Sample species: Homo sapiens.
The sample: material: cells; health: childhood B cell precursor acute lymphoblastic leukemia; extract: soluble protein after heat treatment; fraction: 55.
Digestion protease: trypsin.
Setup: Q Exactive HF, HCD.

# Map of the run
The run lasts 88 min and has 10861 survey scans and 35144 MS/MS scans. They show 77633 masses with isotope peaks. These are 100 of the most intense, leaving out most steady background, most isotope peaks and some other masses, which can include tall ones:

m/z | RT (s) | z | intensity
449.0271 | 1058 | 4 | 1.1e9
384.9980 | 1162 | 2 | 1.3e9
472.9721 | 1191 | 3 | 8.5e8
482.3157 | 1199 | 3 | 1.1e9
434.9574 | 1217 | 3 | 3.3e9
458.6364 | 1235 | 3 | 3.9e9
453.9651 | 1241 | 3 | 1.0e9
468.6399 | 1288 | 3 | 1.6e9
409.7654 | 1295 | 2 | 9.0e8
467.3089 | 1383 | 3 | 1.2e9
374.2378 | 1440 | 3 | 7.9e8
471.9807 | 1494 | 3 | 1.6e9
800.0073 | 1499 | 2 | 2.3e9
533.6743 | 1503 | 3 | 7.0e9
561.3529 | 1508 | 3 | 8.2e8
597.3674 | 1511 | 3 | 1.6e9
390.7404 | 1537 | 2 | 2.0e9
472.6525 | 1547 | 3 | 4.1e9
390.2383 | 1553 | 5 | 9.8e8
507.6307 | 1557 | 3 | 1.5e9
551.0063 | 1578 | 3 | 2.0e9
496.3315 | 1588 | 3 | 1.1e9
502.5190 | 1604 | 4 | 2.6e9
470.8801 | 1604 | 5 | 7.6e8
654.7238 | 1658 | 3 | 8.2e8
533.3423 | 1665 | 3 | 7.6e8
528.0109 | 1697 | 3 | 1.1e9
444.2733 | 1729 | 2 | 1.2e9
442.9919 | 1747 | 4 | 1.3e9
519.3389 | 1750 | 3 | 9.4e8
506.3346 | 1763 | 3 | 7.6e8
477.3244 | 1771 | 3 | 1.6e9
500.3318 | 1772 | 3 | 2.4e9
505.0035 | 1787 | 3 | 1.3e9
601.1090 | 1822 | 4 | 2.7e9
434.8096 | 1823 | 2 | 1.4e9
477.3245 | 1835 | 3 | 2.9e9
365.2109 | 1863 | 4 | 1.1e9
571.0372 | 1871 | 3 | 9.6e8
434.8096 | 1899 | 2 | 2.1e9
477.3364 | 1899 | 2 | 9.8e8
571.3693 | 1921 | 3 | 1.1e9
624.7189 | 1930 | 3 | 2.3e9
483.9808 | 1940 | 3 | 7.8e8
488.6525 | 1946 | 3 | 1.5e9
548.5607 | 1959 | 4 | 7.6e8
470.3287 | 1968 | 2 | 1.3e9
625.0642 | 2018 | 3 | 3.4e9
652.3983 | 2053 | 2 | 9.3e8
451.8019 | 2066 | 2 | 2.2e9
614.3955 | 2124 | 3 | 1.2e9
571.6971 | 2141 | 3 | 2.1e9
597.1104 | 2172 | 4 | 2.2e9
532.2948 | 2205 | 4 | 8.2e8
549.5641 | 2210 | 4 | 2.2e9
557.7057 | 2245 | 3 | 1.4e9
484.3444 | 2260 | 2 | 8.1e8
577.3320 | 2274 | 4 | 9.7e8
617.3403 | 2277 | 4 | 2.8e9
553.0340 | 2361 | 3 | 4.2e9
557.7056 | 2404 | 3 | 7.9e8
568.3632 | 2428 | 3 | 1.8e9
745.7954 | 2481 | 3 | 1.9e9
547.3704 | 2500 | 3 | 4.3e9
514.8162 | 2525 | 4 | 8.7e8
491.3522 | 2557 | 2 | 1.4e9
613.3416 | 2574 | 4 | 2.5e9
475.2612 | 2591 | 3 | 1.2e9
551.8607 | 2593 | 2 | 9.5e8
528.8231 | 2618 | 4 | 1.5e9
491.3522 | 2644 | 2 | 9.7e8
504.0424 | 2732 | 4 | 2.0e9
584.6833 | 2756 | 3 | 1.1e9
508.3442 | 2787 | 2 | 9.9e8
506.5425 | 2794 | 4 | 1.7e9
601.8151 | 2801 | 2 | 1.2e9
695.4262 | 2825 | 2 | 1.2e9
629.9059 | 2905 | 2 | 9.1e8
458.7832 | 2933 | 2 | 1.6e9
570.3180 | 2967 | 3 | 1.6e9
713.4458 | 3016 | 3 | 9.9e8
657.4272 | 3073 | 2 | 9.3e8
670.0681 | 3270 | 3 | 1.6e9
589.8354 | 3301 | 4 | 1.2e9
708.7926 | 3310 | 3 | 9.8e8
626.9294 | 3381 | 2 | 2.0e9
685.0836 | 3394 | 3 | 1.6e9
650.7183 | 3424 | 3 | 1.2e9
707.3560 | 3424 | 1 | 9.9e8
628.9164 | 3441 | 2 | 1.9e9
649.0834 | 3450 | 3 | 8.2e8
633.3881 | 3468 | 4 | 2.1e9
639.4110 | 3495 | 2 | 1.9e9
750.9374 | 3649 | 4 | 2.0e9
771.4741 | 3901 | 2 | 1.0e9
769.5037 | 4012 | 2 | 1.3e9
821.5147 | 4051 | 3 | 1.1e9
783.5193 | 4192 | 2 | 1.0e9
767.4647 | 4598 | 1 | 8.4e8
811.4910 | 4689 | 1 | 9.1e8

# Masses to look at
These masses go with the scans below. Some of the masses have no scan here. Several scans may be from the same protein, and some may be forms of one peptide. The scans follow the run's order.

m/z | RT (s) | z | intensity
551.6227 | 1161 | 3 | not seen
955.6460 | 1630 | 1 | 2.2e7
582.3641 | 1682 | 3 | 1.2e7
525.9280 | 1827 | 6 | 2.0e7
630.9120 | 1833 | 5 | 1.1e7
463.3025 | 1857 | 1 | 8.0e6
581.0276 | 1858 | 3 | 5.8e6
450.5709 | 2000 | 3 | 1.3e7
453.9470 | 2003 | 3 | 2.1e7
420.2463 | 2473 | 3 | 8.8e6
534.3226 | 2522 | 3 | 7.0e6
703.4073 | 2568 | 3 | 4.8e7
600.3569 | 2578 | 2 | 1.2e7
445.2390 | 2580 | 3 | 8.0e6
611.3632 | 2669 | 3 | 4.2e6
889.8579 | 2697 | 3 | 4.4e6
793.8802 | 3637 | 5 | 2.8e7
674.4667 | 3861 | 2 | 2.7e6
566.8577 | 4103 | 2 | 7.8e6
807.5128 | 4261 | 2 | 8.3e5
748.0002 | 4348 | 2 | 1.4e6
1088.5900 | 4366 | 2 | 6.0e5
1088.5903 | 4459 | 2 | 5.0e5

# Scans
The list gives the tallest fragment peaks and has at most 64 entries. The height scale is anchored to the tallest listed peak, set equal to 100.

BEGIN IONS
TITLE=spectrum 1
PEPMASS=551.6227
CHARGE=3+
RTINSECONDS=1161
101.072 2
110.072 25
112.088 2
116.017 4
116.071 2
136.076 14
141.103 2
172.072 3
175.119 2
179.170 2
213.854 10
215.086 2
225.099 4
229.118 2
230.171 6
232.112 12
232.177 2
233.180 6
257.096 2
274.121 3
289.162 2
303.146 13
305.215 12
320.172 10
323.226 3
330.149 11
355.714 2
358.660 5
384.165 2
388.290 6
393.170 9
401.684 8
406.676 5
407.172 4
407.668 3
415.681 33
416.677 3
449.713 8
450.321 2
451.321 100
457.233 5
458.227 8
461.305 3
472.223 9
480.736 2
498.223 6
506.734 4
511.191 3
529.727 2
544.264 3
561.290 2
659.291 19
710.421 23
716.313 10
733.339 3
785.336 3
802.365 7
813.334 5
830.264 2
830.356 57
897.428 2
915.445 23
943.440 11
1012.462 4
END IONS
Ions assigned:
- 451.321: y_1 +K[TMTpro]
- 710.421: y_3 +C[Carbamidomethyl]V
- 355.714: y_3++
- 320.172: b_2 +YR
- 457.233: b_3 +H
- 229.118: b_3++
- 544.264: b_4 +S
- 659.291: b_5 +D
- 330.149: b_5++
- 716.313: b_6 +G
- 358.660: b_6++
- 830.356: b_7 +N
- 415.681: b_7++
- 943.440: b_8 +L
- 472.223: b_8++
- 303.146: b_2-NH3
- 813.334: b_7-NH3
- 406.676: b_7-H2O++
- 407.172: b_7-NH3++
- 802.365: a_7
- 915.445: a_8
- 172.072: internal GN
- 225.099: internal HS
- 274.121: internal LC[Carbamidomethyl]
- 110.072: imm(H)
- 112.088: imm(R-NH3)
- 136.076: imm(Y)
- 305.215: tag ion
Match: YRHSDGNLC[Carbamidomethyl]VK[TMTpro], firm, 99%
Source protein: Signal recognition particle 9 kDa protein (SRP9, P49458)

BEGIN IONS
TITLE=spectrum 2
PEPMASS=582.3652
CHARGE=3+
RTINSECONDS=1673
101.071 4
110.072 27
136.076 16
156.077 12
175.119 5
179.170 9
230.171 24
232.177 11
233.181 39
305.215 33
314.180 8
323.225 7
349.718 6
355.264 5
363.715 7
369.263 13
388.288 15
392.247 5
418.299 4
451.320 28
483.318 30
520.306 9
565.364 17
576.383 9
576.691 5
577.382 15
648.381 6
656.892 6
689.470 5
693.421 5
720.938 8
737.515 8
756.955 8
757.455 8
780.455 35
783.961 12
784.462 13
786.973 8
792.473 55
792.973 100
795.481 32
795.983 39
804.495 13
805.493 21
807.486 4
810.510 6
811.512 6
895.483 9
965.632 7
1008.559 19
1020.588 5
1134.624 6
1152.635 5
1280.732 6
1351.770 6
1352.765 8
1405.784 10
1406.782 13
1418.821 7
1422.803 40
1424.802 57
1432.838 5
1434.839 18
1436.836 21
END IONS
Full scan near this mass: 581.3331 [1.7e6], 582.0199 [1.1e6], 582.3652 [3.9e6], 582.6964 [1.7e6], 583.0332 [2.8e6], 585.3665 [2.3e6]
Ions assigned:
- 451.320: y_1 +K[TMTpro]
- 565.364: y_2 +N
- 693.421: y_3 +Q
- 780.455: y_4 +S
- 895.483: y_5 +D
- 1008.559: y_6 +L
- 737.515: b_1 +[TMTpro]-K[TMTpro]
- 369.263: b_1++
- 965.632: b_3 +LD
- 483.318: b_3++
- 576.691: precursor-NH3+++
- 101.071: imm(Q)
- 305.215: tag ion
Match: [TMTpro]-K[TMTpro]LDSQNK[TMTpro], firm, 98%
Source protein: Autophagy-related protein 2 homolog B (ATG2B, Q96BY7)

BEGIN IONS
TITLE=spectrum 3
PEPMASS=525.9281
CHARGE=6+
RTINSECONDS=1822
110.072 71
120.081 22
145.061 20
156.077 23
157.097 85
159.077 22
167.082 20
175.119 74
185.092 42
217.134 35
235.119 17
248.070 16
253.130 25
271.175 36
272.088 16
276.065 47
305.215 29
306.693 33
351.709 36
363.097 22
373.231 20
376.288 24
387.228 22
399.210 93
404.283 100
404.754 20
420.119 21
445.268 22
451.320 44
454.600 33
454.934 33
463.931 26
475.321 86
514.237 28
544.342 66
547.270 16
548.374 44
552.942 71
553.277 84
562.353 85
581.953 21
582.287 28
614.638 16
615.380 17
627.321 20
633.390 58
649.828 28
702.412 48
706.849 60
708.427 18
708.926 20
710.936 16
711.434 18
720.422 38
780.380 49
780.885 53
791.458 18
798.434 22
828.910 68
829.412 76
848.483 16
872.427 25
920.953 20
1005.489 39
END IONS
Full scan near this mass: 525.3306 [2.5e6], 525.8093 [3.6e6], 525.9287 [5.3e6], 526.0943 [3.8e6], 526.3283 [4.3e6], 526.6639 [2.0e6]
Ions assigned:
- 175.119: y_1 +R
- 399.210: y_3 +SH
- 514.237: y_4 +D
- 627.321: y_5 +L
- 1005.489: y_9
- 649.828: y_11++ +HR
- 706.849: y_12++ +N
- 780.380: y_13++ +F
- 828.910: y_14++ +P
- 552.942: y_14+++
- 872.427: y_15++ +S
- 581.953: y_15+++
- 920.953: y_16++ +P
- 404.283: b_1 +[TMTpro]-V
- 475.321: b_2 +A
- 562.353: b_3 +S
- 633.390: b_4 +A
- 720.422: b_5 +S
- 791.458: b_6 +A
- 848.483: b_7 +G
- 544.342: b_3-H2O
- 615.380: b_4-H2O
- 702.412: b_5-H2O
- 376.288: a_1
- 145.061: internal GS
- 157.097: internal PS-CO
- 159.077: internal AS
- 167.082: internal PS-H2O
- 185.092: internal PS
- 248.070: internal SC[Carbamidomethyl]
- 276.065: internal C[Carbamidomethyl]D
- 363.097: internal SC[Carbamidomethyl]D
- 420.119: internal GSC[Carbamidomethyl]D
- 110.072: imm(H)
- 120.081: imm(F)
- 305.215: tag ion
- 553.277: y_14+++ iso1
- 582.287: y_15+++ iso1
- 780.885: y_13++ iso1
- 829.412: y_14++ iso1
Match: [TMTpro]-VASASAGSC[Carbamidomethyl]DVPSPFNHRPGSHLDSHR with an M+1 precursor, firm, 99%
Source protein: Drebrin (DBN1, Q16643)

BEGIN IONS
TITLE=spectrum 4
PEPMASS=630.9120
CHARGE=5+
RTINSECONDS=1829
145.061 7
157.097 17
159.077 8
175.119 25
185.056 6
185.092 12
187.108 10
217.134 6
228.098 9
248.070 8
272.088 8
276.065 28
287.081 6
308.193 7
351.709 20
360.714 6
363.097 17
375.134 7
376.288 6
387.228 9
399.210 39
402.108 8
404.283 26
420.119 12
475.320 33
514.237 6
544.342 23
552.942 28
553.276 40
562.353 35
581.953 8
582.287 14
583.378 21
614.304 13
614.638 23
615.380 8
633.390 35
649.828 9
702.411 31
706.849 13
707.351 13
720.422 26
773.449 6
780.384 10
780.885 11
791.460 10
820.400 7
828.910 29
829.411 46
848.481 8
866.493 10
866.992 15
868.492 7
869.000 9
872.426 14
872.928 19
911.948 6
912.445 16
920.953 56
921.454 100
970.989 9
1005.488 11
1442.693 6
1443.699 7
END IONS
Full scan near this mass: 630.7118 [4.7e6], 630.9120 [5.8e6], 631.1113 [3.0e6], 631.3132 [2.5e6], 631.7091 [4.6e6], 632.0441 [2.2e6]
Ions assigned:
- 175.119: y_1 +R
- 399.210: y_3 +SH
- 514.237: y_4 +D
- 1005.488: y_9
- 649.828: y_11++ +HR
- 706.849: y_12++ +N
- 780.384: y_13++ +F
- 828.910: y_14++ +P
- 552.942: y_14+++
- 872.426: y_15++ +S
- 581.953: y_15+++
- 920.953: y_16++ +P
- 614.304: y_16+++
- 404.283: b_1 +[TMTpro]-V
- 475.320: b_2 +A
- 562.353: b_3 +S
- 633.390: b_4 +A
- 720.422: b_5 +S
- 791.460: b_6 +A
- 848.481: b_7 +G
- 820.400: y_14-NH3++
- 911.948: y_16-H2O++
- 912.445: y_16-NH3++
- 544.342: b_3-H2O
- 615.380: b_4-H2O
- 702.411: b_5-H2O
- 773.449: b_6-H2O
- 376.288: a_1
- 145.061: internal GS
- 157.097: internal PS-CO
- 159.077: internal AS
- 185.092: internal PS
- 248.070: internal SC[Carbamidomethyl]
- 276.065: internal C[Carbamidomethyl]D
- 363.097: internal SC[Carbamidomethyl]D
- 375.134: internal C[Carbamidomethyl]DV
- 420.119: internal GSC[Carbamidomethyl]D
- 553.276: y_14+++ iso1
- 582.287: y_15+++ iso1
- 614.638: y_16+++ iso1
- 707.351: y_12++ iso1
- 780.885: y_13++ iso1
- 829.411: y_14++ iso1
- 872.928: y_15++ iso1
- 921.454: y_16++ iso1
Match: [TMTpro]-VASASAGSC[Carbamidomethyl]DVPSPFNHRPGSHLDSHR with an M+1 precursor, firm, 99%
Source protein: Drebrin (DBN1, Q16643)

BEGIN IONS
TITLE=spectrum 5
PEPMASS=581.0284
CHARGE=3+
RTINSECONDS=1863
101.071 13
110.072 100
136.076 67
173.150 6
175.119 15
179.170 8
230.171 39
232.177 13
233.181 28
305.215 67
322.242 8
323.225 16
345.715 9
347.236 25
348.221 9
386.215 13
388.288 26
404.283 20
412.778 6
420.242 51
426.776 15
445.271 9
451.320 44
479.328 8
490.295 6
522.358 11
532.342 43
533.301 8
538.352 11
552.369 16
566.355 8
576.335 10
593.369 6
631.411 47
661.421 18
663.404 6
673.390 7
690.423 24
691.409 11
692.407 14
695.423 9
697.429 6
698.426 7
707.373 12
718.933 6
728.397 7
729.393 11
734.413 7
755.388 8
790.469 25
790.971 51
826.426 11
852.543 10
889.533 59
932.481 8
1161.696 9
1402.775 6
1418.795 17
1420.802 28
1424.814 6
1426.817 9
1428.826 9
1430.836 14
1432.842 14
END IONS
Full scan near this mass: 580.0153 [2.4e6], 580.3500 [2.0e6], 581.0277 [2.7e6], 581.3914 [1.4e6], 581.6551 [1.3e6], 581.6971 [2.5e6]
Ions assigned:
- 451.320: y_1 +K[TMTpro]
- 552.369: y_2 +T
- 695.423: y_3 +E[Methyl]
- 348.221: y_3++
- 889.533: y_5 +PP
- 445.271: y_5++
- 661.421: y_6++ +K[TMTpro]
- 420.242: b_1 +[TMTpro]-D
- 852.543: b_2 +K[TMTpro]
- 426.776: b_2++
- 305.215: tag ion
Match: [TMTpro]-DK[TMTpro]PPE[Methyl]TK[TMTpro], good, 90%
Source protein: Cell division cycle-associated protein 2 (CDCA2, Q69YH5)

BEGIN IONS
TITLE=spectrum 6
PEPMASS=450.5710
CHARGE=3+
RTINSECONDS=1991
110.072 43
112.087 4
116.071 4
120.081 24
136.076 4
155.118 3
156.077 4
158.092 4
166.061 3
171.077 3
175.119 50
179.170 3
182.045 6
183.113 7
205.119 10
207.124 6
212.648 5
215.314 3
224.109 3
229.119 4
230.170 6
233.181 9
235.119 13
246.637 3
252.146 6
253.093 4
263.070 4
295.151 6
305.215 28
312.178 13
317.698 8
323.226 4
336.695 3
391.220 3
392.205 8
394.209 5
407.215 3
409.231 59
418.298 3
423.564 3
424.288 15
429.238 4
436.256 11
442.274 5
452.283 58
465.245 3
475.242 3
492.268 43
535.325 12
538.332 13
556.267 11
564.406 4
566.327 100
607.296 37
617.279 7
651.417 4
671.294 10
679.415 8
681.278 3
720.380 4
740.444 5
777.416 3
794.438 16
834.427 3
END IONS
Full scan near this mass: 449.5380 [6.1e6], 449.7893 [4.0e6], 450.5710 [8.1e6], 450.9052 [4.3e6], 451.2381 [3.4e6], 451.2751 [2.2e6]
Ions assigned:
- 175.119: y_1 +R
- 312.178: y_2 +H
- 409.231: y_3 +P
- 205.119: y_3++
- 556.267: y_4 +M[Oxidation]
- 671.294: y_5 +D
- 452.283: b_1 +[TMTpro]-F
- 566.327: b_2 +N
- 679.415: b_3 +I
- 794.438: b_4 +D
- 158.092: y_1-NH3
- 295.151: y_2-NH3
- 391.220: y_3-H2O
- 392.205: y_3-NH3
- 492.268: y_4-CH4SO
- 607.296: y_5-CH4SO
- 720.380: y_6-CH4SO
- 834.427: y_7-CH4SO
- 777.416: b_4-NH3
- 424.288: a_1
- 538.332: a_2
- 651.417: a_3
- 429.238: precursor-CH4SO+++
- 207.124: internal PH-CO
- 229.119: internal ID
- 235.119: internal PH
- 263.070: internal DM[Oxidation]
- 110.072: imm(H)
- 112.087: imm(R-NH3)
- 120.081: imm(F)
- 305.215: tag ion
Match: [TMTpro]-FNIDM[Oxidation]PHR, firm, 99%
Source protein: Protein kinase C delta type (PRKCD, Q05655)

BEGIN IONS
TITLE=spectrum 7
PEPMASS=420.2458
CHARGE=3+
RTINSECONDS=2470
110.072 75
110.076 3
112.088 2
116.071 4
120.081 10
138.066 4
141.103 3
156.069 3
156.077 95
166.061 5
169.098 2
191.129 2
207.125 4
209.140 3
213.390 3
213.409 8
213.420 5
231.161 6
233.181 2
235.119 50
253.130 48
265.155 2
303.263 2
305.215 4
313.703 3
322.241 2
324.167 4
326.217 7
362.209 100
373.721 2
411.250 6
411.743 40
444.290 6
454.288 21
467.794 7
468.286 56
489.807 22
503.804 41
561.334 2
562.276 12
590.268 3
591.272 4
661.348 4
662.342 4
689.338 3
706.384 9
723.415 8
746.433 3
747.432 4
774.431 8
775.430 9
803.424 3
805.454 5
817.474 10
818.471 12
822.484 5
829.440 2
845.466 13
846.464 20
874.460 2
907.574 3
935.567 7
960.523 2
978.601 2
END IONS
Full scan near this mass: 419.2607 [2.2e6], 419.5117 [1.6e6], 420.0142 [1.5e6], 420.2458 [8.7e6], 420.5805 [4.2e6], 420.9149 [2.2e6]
Ions assigned:
- 156.077: y_1 +H
- 253.130: y_2 +P
- 324.167: y_3 +A
- 231.161: b_1++ +[TMTpro]-R
- 723.415: b_3 +FD
- 362.209: b_3++
- 822.484: b_4 +V
- 411.743: b_4++
- 935.567: b_5 +L
- 468.286: b_5++
- 503.804: b_6++ +A
- 138.066: y_1-H2O
- 235.119: y_2-H2O
- 706.384: b_3-NH3
- 805.454: b_4-NH3
- 907.574: a_5
- 141.103: internal AP-CO
- 169.098: internal AP
- 110.072: imm(H)
- 112.088: imm(R-NH3)
- 120.081: imm(F)
- 305.215: tag ion
Match: [TMTpro]-RFDVLAPH, firm, 99%
Source protein: Unconventional myosin-XVIIIa (MYO18A, Q92614)

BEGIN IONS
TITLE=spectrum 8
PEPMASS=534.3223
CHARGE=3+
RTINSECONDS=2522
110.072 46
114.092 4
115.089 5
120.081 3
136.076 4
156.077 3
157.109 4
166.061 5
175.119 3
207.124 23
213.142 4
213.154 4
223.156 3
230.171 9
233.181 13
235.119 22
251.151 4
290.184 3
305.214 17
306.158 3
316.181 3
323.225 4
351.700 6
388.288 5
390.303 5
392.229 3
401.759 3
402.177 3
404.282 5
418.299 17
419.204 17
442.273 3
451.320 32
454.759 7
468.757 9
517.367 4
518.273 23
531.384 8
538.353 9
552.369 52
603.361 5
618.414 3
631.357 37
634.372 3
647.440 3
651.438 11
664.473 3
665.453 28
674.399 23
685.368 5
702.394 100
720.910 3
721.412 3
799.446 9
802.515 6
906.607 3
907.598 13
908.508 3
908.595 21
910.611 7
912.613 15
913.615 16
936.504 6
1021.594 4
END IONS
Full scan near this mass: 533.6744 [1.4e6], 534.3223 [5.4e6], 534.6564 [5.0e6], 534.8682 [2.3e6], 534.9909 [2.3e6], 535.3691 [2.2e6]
Ions assigned:
- 451.320: y_1 +K[TMTpro]
- 552.369: y_2 +T
- 665.453: y_3 +L
- 802.515: y_4 +H
- 401.759: y_4++
- 419.204: b_3 +RFD
- 518.273: b_4 +V
- 631.357: b_5 +L
- 316.181: b_5++
- 702.394: b_6 +A
- 351.700: b_6++
- 799.446: b_7 +P
- 936.504: b_8 +H
- 468.757: b_8++
- 647.440: y_3-H2O
- 402.177: b_3-NH3
- 685.368: b_6-NH3
- 603.361: a_5
- 674.399: a_6
- 908.508: a_8
- 207.124: internal PH-CO
- 223.156: internal HL-CO
- 235.119: internal PH
- 251.151: internal HL
- 306.158: internal APH
- 110.072: imm(H)
- 120.081: imm(F)
- 305.214: tag ion
Match: RFDVLAPHLTK[TMTpro], firm, 99%
Source protein: Unconventional myosin-XVIIIa (MYO18A, Q92614)

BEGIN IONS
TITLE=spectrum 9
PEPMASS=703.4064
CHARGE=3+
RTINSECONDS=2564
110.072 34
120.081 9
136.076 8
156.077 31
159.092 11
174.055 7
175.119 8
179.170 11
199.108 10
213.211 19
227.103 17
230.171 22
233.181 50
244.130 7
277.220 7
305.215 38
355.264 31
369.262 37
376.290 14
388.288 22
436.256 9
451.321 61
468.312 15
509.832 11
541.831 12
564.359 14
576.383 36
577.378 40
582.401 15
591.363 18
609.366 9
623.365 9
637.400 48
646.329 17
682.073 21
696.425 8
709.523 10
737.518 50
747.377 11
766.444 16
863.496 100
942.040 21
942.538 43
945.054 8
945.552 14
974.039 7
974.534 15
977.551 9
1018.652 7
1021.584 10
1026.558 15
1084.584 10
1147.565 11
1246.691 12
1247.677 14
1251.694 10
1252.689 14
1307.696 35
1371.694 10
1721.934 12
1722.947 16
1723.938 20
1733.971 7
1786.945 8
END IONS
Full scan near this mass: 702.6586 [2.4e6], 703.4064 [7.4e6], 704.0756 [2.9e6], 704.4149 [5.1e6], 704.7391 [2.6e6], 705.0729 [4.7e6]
Ions assigned:
- 451.321: y_1 +K[TMTpro]
- 637.400: y_2 +W
- 766.444: y_3 +E
- 863.496: y_4 +P
- 1026.558: y_5 +Y
- 1371.694: y_8 +PTM[Oxidation]
- 737.518: b_1 +[TMTpro]-K[TMTpro]
- 369.262: b_1++
- 468.312: b_3++ +PT
- 541.831: b_4++ +M[Oxidation]
- 623.365: b_5++ +Y
- 1307.696: y_8-CH4SO
- 1018.652: b_4-CH4SO
- 709.523: a_1
- 682.073: precursor-CH4SO+++
- 136.076: imm(Y)
- 159.092: imm(W)
- 305.215: tag ion
Match: [TMTpro]-K[TMTpro]PTM[Oxidation]YPEWK[TMTpro], firm, 99%
Source protein: Protein kinase C delta type (PRKCD, Q05655)

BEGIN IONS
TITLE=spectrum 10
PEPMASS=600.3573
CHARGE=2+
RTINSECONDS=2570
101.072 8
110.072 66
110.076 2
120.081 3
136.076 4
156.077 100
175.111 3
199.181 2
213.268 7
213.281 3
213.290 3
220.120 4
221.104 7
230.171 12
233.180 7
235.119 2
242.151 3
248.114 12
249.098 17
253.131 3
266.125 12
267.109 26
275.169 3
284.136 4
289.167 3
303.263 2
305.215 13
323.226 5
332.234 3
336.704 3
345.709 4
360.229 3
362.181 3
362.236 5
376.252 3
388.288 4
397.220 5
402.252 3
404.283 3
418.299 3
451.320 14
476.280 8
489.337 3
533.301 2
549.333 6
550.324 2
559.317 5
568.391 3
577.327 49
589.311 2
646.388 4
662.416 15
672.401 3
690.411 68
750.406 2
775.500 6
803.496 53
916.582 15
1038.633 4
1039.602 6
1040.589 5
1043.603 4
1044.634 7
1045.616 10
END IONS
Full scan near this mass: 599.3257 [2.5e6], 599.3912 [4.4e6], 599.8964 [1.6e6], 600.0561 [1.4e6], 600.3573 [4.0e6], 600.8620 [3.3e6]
Ions assigned:
- 156.077: y_1 +H
- 284.136: y_2 +Q
- 397.220: y_3 +L
- 362.236: b_1 +[TMTpro]-G
- 476.280: b_2 +N
- 577.327: b_3 +T
- 690.411: b_4 +L
- 803.496: b_5 +L
- 916.582: b_6 +L
- 1044.634: b_7 +Q
- 266.125: y_2-H2O
- 267.109: y_2-NH3
- 559.317: b_3-H2O
- 672.401: b_4-H2O
- 549.333: a_3
- 662.416: a_4
- 775.500: a_5
- 242.151: internal LQ
- 101.072: imm(Q)
- 110.072: imm(H)
- 305.215: tag ion
Match: [TMTpro]-GNTLLLQH, firm, 99%
Source protein: Ubiquitin-conjugating enzyme E2 Q1 (UBE2Q1, Q7Z7E8)

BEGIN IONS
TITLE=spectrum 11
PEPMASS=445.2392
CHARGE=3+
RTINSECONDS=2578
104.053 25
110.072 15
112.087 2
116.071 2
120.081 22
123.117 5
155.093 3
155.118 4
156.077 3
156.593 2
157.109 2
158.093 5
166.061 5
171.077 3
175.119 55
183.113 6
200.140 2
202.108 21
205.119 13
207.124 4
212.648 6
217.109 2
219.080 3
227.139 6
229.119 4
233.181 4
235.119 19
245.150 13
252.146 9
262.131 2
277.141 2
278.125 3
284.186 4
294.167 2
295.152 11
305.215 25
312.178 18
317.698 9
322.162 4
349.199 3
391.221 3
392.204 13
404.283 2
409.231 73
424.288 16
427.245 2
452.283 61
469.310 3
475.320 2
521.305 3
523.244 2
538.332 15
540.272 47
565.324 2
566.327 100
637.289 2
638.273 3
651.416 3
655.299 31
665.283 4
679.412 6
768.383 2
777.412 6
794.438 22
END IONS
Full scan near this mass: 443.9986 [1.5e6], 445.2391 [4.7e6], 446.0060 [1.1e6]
Relative to scan 6, this peptide measures about 16.00 Da lighter. Shared peaks include scan 6's b_1, b_2, b_3, b_4, y_1, y_2, y_3 and y_3++. Shifted by that mass: scan 6's y_4 to 540.272, y_5 to 655.299.
Ions assigned:
- 175.119: y_1 +R
- 312.178: y_2 +H
- 156.593: y_2++
- 409.231: y_3 +P
- 205.119: y_3++
- 540.272: y_4 +M
- 655.299: y_5 +D
- 768.383: y_6 +I
- 452.283: b_1 +[TMTpro]-F
- 566.327: b_2 +N
- 679.412: b_3 +I
- 794.438: b_4 +D
- 157.109: y_1-H2O
- 158.093: y_1-NH3
- 294.167: y_2-H2O
- 295.152: y_2-NH3
- 391.221: y_3-H2O
- 392.204: y_3-NH3
- 523.244: y_4-NH3
- 637.289: y_5-H2O
- 638.273: y_5-NH3
- 777.412: b_4-NH3
- 424.288: a_1
- 538.332: a_2
- 651.416: a_3
- 207.124: internal PH-CO
- 229.119: internal ID
- 235.119: internal PH
- 104.053: imm(M)
- 110.072: imm(H)
- 112.087: imm(R-NH3)
- 120.081: imm(F)
- 305.215: tag ion
Match: [TMTpro]-FNIDMPHR, firm, 99%
Source protein: Protein kinase C delta type (PRKCD, Q05655)

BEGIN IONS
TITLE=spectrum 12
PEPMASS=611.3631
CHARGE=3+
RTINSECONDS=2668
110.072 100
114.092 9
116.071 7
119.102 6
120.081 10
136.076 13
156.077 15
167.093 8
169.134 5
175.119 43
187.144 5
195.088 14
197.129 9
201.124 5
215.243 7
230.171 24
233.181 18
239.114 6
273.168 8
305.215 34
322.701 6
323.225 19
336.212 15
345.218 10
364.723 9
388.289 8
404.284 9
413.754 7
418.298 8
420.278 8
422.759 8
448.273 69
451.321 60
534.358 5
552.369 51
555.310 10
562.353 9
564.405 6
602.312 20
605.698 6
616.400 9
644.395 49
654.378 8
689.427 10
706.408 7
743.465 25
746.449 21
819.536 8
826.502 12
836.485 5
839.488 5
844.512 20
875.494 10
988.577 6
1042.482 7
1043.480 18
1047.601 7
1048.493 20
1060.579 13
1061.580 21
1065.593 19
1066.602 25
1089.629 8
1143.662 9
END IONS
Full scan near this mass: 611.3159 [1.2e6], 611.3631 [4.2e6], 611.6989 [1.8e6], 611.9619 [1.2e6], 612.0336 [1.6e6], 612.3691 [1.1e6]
Ions assigned:
- 451.321: y_1 +K[TMTpro]
- 552.369: y_2 +T
- 689.427: y_3 +H
- 345.218: y_3++
- 746.449: y_4 +G
- 875.494: y_5 +E
- 988.577: y_6 +L
- 1089.629: y_7 +T
- 448.273: b_1 +[TMTpro]-E[Methyl]
- 644.395: b_3 +PV
- 743.465: b_4 +V
- 844.512: b_5 +T
- 1143.662: b_8 +LEG
- 534.358: y_2-H2O
- 336.212: y_3-H2O++
- 364.723: y_4-H2O++
- 826.502: b_5-H2O
- 420.278: a_1
- 616.400: a_3
- 167.093: internal GH-CO
- 169.134: internal PV-CO
- 195.088: internal GH
- 197.129: internal PV
- 201.124: internal VT
- 239.114: internal HT
- 110.072: imm(H)
- 305.215: tag ion
Match: [TMTpro]-E[Methyl]PVVTLEGHTK[TMTpro], good, 90%
Source protein: Coronin-1A (CORO1A, P31146)

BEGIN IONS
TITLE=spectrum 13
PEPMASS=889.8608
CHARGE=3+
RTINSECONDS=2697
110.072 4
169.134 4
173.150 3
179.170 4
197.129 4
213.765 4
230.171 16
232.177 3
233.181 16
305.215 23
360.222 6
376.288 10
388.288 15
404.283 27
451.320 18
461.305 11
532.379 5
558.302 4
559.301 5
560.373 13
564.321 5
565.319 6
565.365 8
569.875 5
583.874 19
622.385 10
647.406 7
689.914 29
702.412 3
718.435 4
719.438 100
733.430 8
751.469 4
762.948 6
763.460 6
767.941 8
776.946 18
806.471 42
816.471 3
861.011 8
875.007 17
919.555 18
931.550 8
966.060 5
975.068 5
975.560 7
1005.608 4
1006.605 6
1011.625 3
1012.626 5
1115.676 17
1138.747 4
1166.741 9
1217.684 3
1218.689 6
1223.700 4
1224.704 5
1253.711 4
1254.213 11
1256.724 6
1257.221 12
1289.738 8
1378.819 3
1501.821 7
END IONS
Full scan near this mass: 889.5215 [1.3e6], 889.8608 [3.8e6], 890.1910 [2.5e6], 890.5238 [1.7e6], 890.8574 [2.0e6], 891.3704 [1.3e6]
Ions assigned:
- 451.320: y_1 +K[TMTpro]
- 565.365: y_2 +N
- 622.385: y_3 +G
- 719.438: y_4 +P
- 360.222: y_4++
- 806.471: y_5 +S
- 919.555: y_6 +L
- 1115.676: y_8 +PV
- 1289.738: y_10 +SS
- 1501.821: y_12 +PD
- 404.283: b_1 +[TMTpro]-V
- 461.305: b_2 +G
- 560.373: b_3 +V
- 647.406: b_4 +S
- 1166.741: b_6 +SK[TMTpro]
- 583.874: b_6++
- 1378.819: b_8 +PD
- 689.914: b_8++
- 733.430: b_9++ +S
- 776.946: b_10++ +S
- 875.007: b_12++ +PV
- 931.550: b_13++ +L
- 975.068: b_14++ +S
- 702.412: y_4-NH3
- 767.941: b_10-H2O++
- 816.471: b_11-H2O++
- 966.060: b_14-H2O++
- 376.288: a_1
- 532.379: a_3
- 1138.747: a_6
- 169.134: internal PV-CO
- 197.129: internal PV
- 305.215: tag ion
Match: [TMTpro]-VGVSSK[TMTpro]PDSSPVLSPGNK[TMTpro], firm, 99%
Source protein: Misshapen-like kinase 1 (MINK1, Q8N4C8)

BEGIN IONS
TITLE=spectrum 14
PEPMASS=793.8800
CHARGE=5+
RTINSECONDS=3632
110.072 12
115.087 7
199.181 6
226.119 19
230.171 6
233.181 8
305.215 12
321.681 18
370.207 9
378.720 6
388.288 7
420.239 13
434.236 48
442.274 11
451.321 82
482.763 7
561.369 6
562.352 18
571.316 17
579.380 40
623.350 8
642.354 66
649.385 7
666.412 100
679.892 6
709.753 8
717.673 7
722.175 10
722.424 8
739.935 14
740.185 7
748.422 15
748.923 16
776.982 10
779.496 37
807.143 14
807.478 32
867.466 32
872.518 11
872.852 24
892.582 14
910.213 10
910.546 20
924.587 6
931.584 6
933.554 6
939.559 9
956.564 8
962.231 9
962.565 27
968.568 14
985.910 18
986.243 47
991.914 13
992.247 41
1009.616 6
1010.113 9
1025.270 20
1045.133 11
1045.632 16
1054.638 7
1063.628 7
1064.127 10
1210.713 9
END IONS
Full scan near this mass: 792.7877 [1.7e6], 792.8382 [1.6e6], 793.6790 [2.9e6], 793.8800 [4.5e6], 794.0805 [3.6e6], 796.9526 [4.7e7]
Ions assigned:
- 451.321: y_1 +K[TMTpro]
- 579.380: y_2 +Q
- 666.412: y_3 +S
- 779.496: y_4 +L
- 892.582: y_5 +L
- 442.274: b_1 +[TMTpro]-H
- 571.316: b_2 +E
- 642.354: b_3 +A
- 321.681: b_3++
- 370.207: b_4++ +P
- 867.466: b_5 +Q
- 434.236: b_5++
- 482.763: b_6++ +P
- 623.350: b_9++ +PLA
- 679.892: b_10++ +L
- 748.422: b_11++ +H
- 1063.628: b_14++ +PTK[TMTpro]
- 807.143: b_17+++ +PPV
- 872.518: b_19+++ +PV
- 910.213: b_20+++ +I
- 991.914: b_23+++ +SSA
- 561.369: y_2-H2O
- 562.352: y_2-NH3
- 649.385: y_3-NH3
- 226.119: internal PQ
- 924.587: internal PTK[TMTpro]PPV
- 110.072: imm(H)
- 305.215: tag ion
- 748.923: b_11++ iso1
- 807.478: b_17+++ iso1
- 872.852: b_19+++ iso1
- 910.546: b_20+++ iso1
- 992.247: b_23+++ iso1
- 1064.127: b_14++ iso1
Match: [TMTpro]-HEAPQPPLALHPTK[TMTpro]PPVPVISSAVLLSQK[TMTpro] with an M+1 precursor, firm, 99%
Source protein: Ectopic P granules protein 5 homolog (EPG5, Q9HCE0)

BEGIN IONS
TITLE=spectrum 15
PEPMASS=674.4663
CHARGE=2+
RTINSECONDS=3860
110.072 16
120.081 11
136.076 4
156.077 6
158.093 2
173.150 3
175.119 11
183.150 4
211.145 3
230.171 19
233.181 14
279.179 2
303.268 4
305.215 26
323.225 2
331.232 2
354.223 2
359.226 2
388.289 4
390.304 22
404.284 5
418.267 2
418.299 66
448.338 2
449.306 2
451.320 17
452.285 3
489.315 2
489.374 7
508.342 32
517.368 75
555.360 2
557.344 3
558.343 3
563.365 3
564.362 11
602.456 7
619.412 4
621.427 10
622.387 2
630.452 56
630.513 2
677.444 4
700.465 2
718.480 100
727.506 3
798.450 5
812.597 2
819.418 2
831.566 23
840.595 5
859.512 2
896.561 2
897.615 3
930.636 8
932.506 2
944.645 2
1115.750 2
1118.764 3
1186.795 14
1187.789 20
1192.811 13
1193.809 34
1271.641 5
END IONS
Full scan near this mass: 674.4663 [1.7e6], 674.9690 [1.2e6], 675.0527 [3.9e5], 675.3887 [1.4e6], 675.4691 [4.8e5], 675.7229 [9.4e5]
Ions assigned:
- 451.320: y_1 +K[TMTpro]
- 508.342: y_2 +G
- 621.427: y_3 +L
- 718.480: y_4 +P
- 831.566: y_5 +L
- 930.636: y_6 +V
- 418.299: b_1 +[TMTpro]-L
- 517.368: b_2 +V
- 630.452: b_3 +L
- 727.506: b_4 +P
- 840.595: b_5 +L
- 897.615: b_6 +G
- 700.465: y_4-H2O
- 390.304: a_1
- 489.374: a_2
- 602.456: a_3
- 812.597: a_5
- 183.150: internal LP-CO
- 211.145: internal LP
- 305.215: tag ion
Match: [TMTpro]-LVLPLGK[TMTpro], firm, 98%
Source protein: Coronin-1A (CORO1A, P31146) (or a close relative)

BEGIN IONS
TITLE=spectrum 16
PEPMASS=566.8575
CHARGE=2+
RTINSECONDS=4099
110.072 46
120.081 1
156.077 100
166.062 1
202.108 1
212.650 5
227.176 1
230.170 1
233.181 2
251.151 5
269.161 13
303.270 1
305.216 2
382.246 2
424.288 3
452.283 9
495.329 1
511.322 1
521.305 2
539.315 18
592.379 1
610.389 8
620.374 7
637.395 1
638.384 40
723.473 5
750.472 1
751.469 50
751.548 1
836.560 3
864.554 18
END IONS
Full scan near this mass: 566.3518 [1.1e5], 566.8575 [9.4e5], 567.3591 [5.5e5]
Ions assigned:
- 156.077: y_1 +H
- 269.161: y_2 +L
- 382.246: y_3 +L
- 495.329: y_4 +L
- 452.283: b_1 +[TMTpro]-F
- 539.315: b_2 +S
- 638.384: b_3 +V
- 751.469: b_4 +L
- 864.554: b_5 +L
- 251.151: y_2-H2O
- 521.305: b_2-H2O
- 620.374: b_3-H2O
- 424.288: a_1
- 511.322: a_2
- 610.389: a_3
- 723.473: a_4
- 836.560: a_5
- 227.176: internal LL
- 110.072: imm(H)
- 120.081: imm(F)
- 305.216: tag ion
Match: [TMTpro]-FSVLLLH, firm, 99%
Source protein: Putative protein-lysine deacylase ABHD14B (ABHD14B, Q96IU4)

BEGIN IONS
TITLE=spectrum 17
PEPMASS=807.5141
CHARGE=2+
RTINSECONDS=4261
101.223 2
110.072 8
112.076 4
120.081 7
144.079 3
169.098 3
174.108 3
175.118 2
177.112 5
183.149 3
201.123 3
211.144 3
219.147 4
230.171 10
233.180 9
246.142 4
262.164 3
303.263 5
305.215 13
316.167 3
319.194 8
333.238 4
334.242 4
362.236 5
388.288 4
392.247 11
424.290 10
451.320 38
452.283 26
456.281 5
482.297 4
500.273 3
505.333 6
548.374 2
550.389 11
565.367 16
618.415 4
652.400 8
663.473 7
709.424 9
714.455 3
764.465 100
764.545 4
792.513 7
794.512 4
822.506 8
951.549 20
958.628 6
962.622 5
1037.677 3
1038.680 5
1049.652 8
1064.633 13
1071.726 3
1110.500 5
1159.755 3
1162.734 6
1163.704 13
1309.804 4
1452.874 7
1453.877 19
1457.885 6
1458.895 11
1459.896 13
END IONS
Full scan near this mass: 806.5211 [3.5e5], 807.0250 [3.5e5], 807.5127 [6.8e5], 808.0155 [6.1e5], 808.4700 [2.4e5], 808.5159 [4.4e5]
Ions assigned:
- 451.320: y_1 +K[TMTpro]
- 550.389: y_2 +V
- 663.473: y_3 +L
- 792.513: y_4 +E
- 962.622: y_6 +GL
- 1049.652: y_7 +S
- 1162.734: y_8 +L
- 452.283: b_1 +[TMTpro]-F
- 565.367: b_2 +L
- 652.400: b_3 +S
- 709.424: b_4 +G
- 822.506: b_5 +L
- 951.549: b_6 +E
- 1064.633: b_7 +L
- 1163.704: b_8 +V
- 424.290: a_1
- 794.512: a_5
- 120.081: imm(F)
- 305.215: tag ion
Match: [TMTpro]-FLSGLELVK[TMTpro], firm, 99%
Source protein: EKC/KEOPS complex subunit TP53RK (TP53RK, Q96S44)

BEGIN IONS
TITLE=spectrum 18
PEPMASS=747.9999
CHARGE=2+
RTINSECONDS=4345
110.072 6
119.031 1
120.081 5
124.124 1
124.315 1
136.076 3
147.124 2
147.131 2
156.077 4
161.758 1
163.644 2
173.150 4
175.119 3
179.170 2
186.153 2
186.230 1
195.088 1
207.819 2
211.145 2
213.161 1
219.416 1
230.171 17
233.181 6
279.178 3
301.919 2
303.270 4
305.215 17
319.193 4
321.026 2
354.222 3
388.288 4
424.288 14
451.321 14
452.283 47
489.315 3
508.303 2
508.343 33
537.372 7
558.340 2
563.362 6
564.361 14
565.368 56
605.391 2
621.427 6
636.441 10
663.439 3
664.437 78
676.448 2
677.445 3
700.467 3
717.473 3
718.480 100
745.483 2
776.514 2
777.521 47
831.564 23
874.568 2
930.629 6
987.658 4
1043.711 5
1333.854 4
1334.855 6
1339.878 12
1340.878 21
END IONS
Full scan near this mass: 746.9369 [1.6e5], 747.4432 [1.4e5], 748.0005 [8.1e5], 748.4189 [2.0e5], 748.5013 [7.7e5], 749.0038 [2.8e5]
Compared with scan 15, the neutral mass is about 147.07 Da heavier. Recurring here: that scan's y_1, y_2, y_3, y_4, y_5 and y_6. Moved by the same mass: scan 15's b_1 to 565.368 (b_2 here), b_2 to 664.437 (b_3 here), b_3 to 777.521 (b_4 here), b_4 to 874.568 (b_5 here), b_5 to 987.658 (b_6 here).
Ions assigned:
- 451.321: y_1 +K[TMTpro]
- 508.343: y_2 +G
- 621.427: y_3 +L
- 718.480: y_4 +P
- 831.564: y_5 +L
- 930.629: y_6 +V
- 1043.711: y_7 +L
- 452.283: b_1 +[TMTpro]-F
- 565.368: b_2 +L
- 664.437: b_3 +V
- 777.521: b_4 +L
- 874.568: b_5 +P
- 987.658: b_6 +L
- 700.467: y_4-H2O
- 424.288: a_1
- 537.372: a_2
- 636.441: a_3
- 211.145: internal LP
- 213.161: internal LV
- 120.081: imm(F)
- 305.215: tag ion
Match: [TMTpro]-FLVLPLGK[TMTpro], firm, 99%
Source protein: Coronin-1A (CORO1A, P31146)

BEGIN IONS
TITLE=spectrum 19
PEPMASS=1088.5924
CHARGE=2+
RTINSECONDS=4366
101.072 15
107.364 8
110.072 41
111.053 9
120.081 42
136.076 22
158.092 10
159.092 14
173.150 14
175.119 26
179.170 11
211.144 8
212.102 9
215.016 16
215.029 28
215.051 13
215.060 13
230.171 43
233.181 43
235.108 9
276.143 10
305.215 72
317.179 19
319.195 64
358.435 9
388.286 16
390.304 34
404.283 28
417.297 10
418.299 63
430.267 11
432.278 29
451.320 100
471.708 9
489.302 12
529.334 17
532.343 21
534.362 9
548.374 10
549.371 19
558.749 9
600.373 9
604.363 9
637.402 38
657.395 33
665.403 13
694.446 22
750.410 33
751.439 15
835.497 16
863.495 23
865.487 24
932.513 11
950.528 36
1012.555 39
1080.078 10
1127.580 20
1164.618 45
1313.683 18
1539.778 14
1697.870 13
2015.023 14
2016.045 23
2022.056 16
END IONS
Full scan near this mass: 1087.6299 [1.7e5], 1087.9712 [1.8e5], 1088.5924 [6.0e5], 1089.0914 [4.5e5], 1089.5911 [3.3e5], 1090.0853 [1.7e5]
Ions assigned:
- 451.320: y_1 +K[TMTpro]
- 637.402: y_2 +W
- 751.439: y_3 +N
- 865.487: y_4 +N
- 1012.555: y_5 +F
- 1127.580: y_6 +D
- 1313.683: y_8 +SV
- 418.299: b_1 +[TMTpro]-L
- 532.343: b_2 +N
- 750.410: b_3 +W[Dioxidation]
- 863.495: b_4 +L
- 950.528: b_5 +S
- 1164.618: b_7 +VD
- 1539.778: b_10 +FNN
- 932.513: b_5-H2O
- 390.304: a_1
- 835.497: a_4
- 1080.078: precursor-NH3++
- 120.081: imm(F)
- 159.092: imm(W)
- 305.215: tag ion
Match: [TMTpro]-LNW[Dioxidation]LSVDFNNWK[TMTpro], good, 90%
Source protein: Prostaglandin E synthase 3 (PTGES3, Q15185)

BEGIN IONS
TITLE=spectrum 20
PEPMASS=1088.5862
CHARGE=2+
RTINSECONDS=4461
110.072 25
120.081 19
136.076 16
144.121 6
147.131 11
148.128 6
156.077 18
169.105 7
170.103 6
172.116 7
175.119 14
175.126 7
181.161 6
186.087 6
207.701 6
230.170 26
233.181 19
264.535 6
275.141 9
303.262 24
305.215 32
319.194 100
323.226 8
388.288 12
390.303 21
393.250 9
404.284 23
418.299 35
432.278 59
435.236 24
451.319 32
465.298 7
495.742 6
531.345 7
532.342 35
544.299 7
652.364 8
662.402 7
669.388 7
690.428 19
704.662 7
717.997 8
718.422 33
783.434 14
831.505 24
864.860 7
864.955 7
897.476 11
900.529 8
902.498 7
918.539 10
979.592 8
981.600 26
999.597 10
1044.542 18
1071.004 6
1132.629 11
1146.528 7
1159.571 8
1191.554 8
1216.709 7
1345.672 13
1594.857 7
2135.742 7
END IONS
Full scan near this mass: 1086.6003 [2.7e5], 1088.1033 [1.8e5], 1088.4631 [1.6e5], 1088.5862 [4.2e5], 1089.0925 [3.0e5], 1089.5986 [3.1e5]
The same precursor as scan 19, but 2 min later. A modification may sit on another residue here, which would move the fragments between the two sites. The peaks in common include that scan's b_1, b_2 and y_1.
Ions assigned:
- 451.319: y_1 +K[TMTpro]
- 669.388: y_2 +W[Dioxidation]
- 783.434: y_3 +N
- 897.476: y_4 +N
- 1044.542: y_5 +F
- 1159.571: y_6 +D
- 1345.672: y_8 +SV
- 418.299: b_1 +[TMTpro]-L
- 532.342: b_2 +N
- 718.422: b_3 +W
- 831.505: b_4 +L
- 918.539: b_5 +S
- 1132.629: b_7 +VD
- 652.364: y_2-NH3
- 900.529: b_5-H2O
- 999.597: b_6-H2O
- 390.303: a_1
- 690.428: a_3
- 120.081: imm(F)
- 305.215: tag ion
Match: [TMTpro]-LNWLSVDFNNW[Dioxidation]K[TMTpro], good, 90%
Source protein: Prostaglandin E synthase 3 (PTGES3, Q15185)

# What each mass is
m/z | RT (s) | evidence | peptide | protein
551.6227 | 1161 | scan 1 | YRHSDGNLC[Carbamidomethyl]VK[TMTpro] | SRP9
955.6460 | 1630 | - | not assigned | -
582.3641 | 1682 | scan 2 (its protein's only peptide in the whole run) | [TMTpro]-K[TMTpro]LDSQNK[TMTpro] | ATG2B (rests on one peptide)
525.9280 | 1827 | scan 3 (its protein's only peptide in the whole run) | [TMTpro]-VASASAGSC[Carbamidomethyl]DVPSPFNHRPGSHLDSHR with an M+1 precursor | DBN1 (rests on one peptide)
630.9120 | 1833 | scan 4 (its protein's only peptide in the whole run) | [TMTpro]-VASASAGSC[Carbamidomethyl]DVPSPFNHRPGSHLDSHR with an M+1 precursor | DBN1 (rests on one peptide)
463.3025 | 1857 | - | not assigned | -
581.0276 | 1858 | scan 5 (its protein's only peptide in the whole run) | [TMTpro]-DK[TMTpro]PPE[Methyl]TK[TMTpro] | CDCA2 (rests on one peptide)
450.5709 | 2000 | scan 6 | [TMTpro]-FNIDM[Oxidation]PHR | PRKCD
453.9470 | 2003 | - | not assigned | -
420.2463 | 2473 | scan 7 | [TMTpro]-RFDVLAPH | MYO18A
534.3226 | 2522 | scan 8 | RFDVLAPHLTK[TMTpro] | MYO18A
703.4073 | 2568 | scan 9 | [TMTpro]-K[TMTpro]PTM[Oxidation]YPEWK[TMTpro] | PRKCD
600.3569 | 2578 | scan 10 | [TMTpro]-GNTLLLQH | UBE2Q1
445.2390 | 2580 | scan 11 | [TMTpro]-FNIDMPHR | PRKCD
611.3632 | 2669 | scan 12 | [TMTpro]-E[Methyl]PVVTLEGHTK[TMTpro] | CORO1A
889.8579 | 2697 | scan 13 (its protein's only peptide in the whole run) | [TMTpro]-VGVSSK[TMTpro]PDSSPVLSPGNK[TMTpro] | MINK1 (rests on one peptide)
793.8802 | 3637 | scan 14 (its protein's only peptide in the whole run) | [TMTpro]-HEAPQPPLALHPTK[TMTpro]PPVPVISSAVLLSQK[TMTpro] with an M+1 precursor | EPG5 (rests on one peptide)
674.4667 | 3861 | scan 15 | [TMTpro]-LVLPLGK[TMTpro] | CORO1A (or a close relative)
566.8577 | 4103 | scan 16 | [TMTpro]-FSVLLLH | ABHD14B
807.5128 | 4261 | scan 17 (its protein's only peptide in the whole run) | [TMTpro]-FLSGLELVK[TMTpro] | TP53RK (rests on one peptide)
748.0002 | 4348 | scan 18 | [TMTpro]-FLVLPLGK[TMTpro] | CORO1A
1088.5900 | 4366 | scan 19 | [TMTpro]-LNW[Dioxidation]LSVDFNNWK[TMTpro] | PTGES3
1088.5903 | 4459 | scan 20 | [TMTpro]-LNWLSVDFNNW[Dioxidation]K[TMTpro] | PTGES3

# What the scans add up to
- Scans 6, 9 and 11: 2 peptides of Protein kinase C delta type (PRKCD, Q05655). These scans cover residues 48-56 and 225-232 of its 676 residues.
- Scans 7 and 8: 2 peptides of Unconventional myosin-XVIIIa (MYO18A, Q92614). These scans cover residues 1124-1134 of its 2054 residues.
- Scans 12, 15 and 18: 3 peptides of Coronin-1A (CORO1A, P31146). These scans cover residues 59-66 and 122-132 of its 461 residues. 1 of the peptides could also come from a close relative.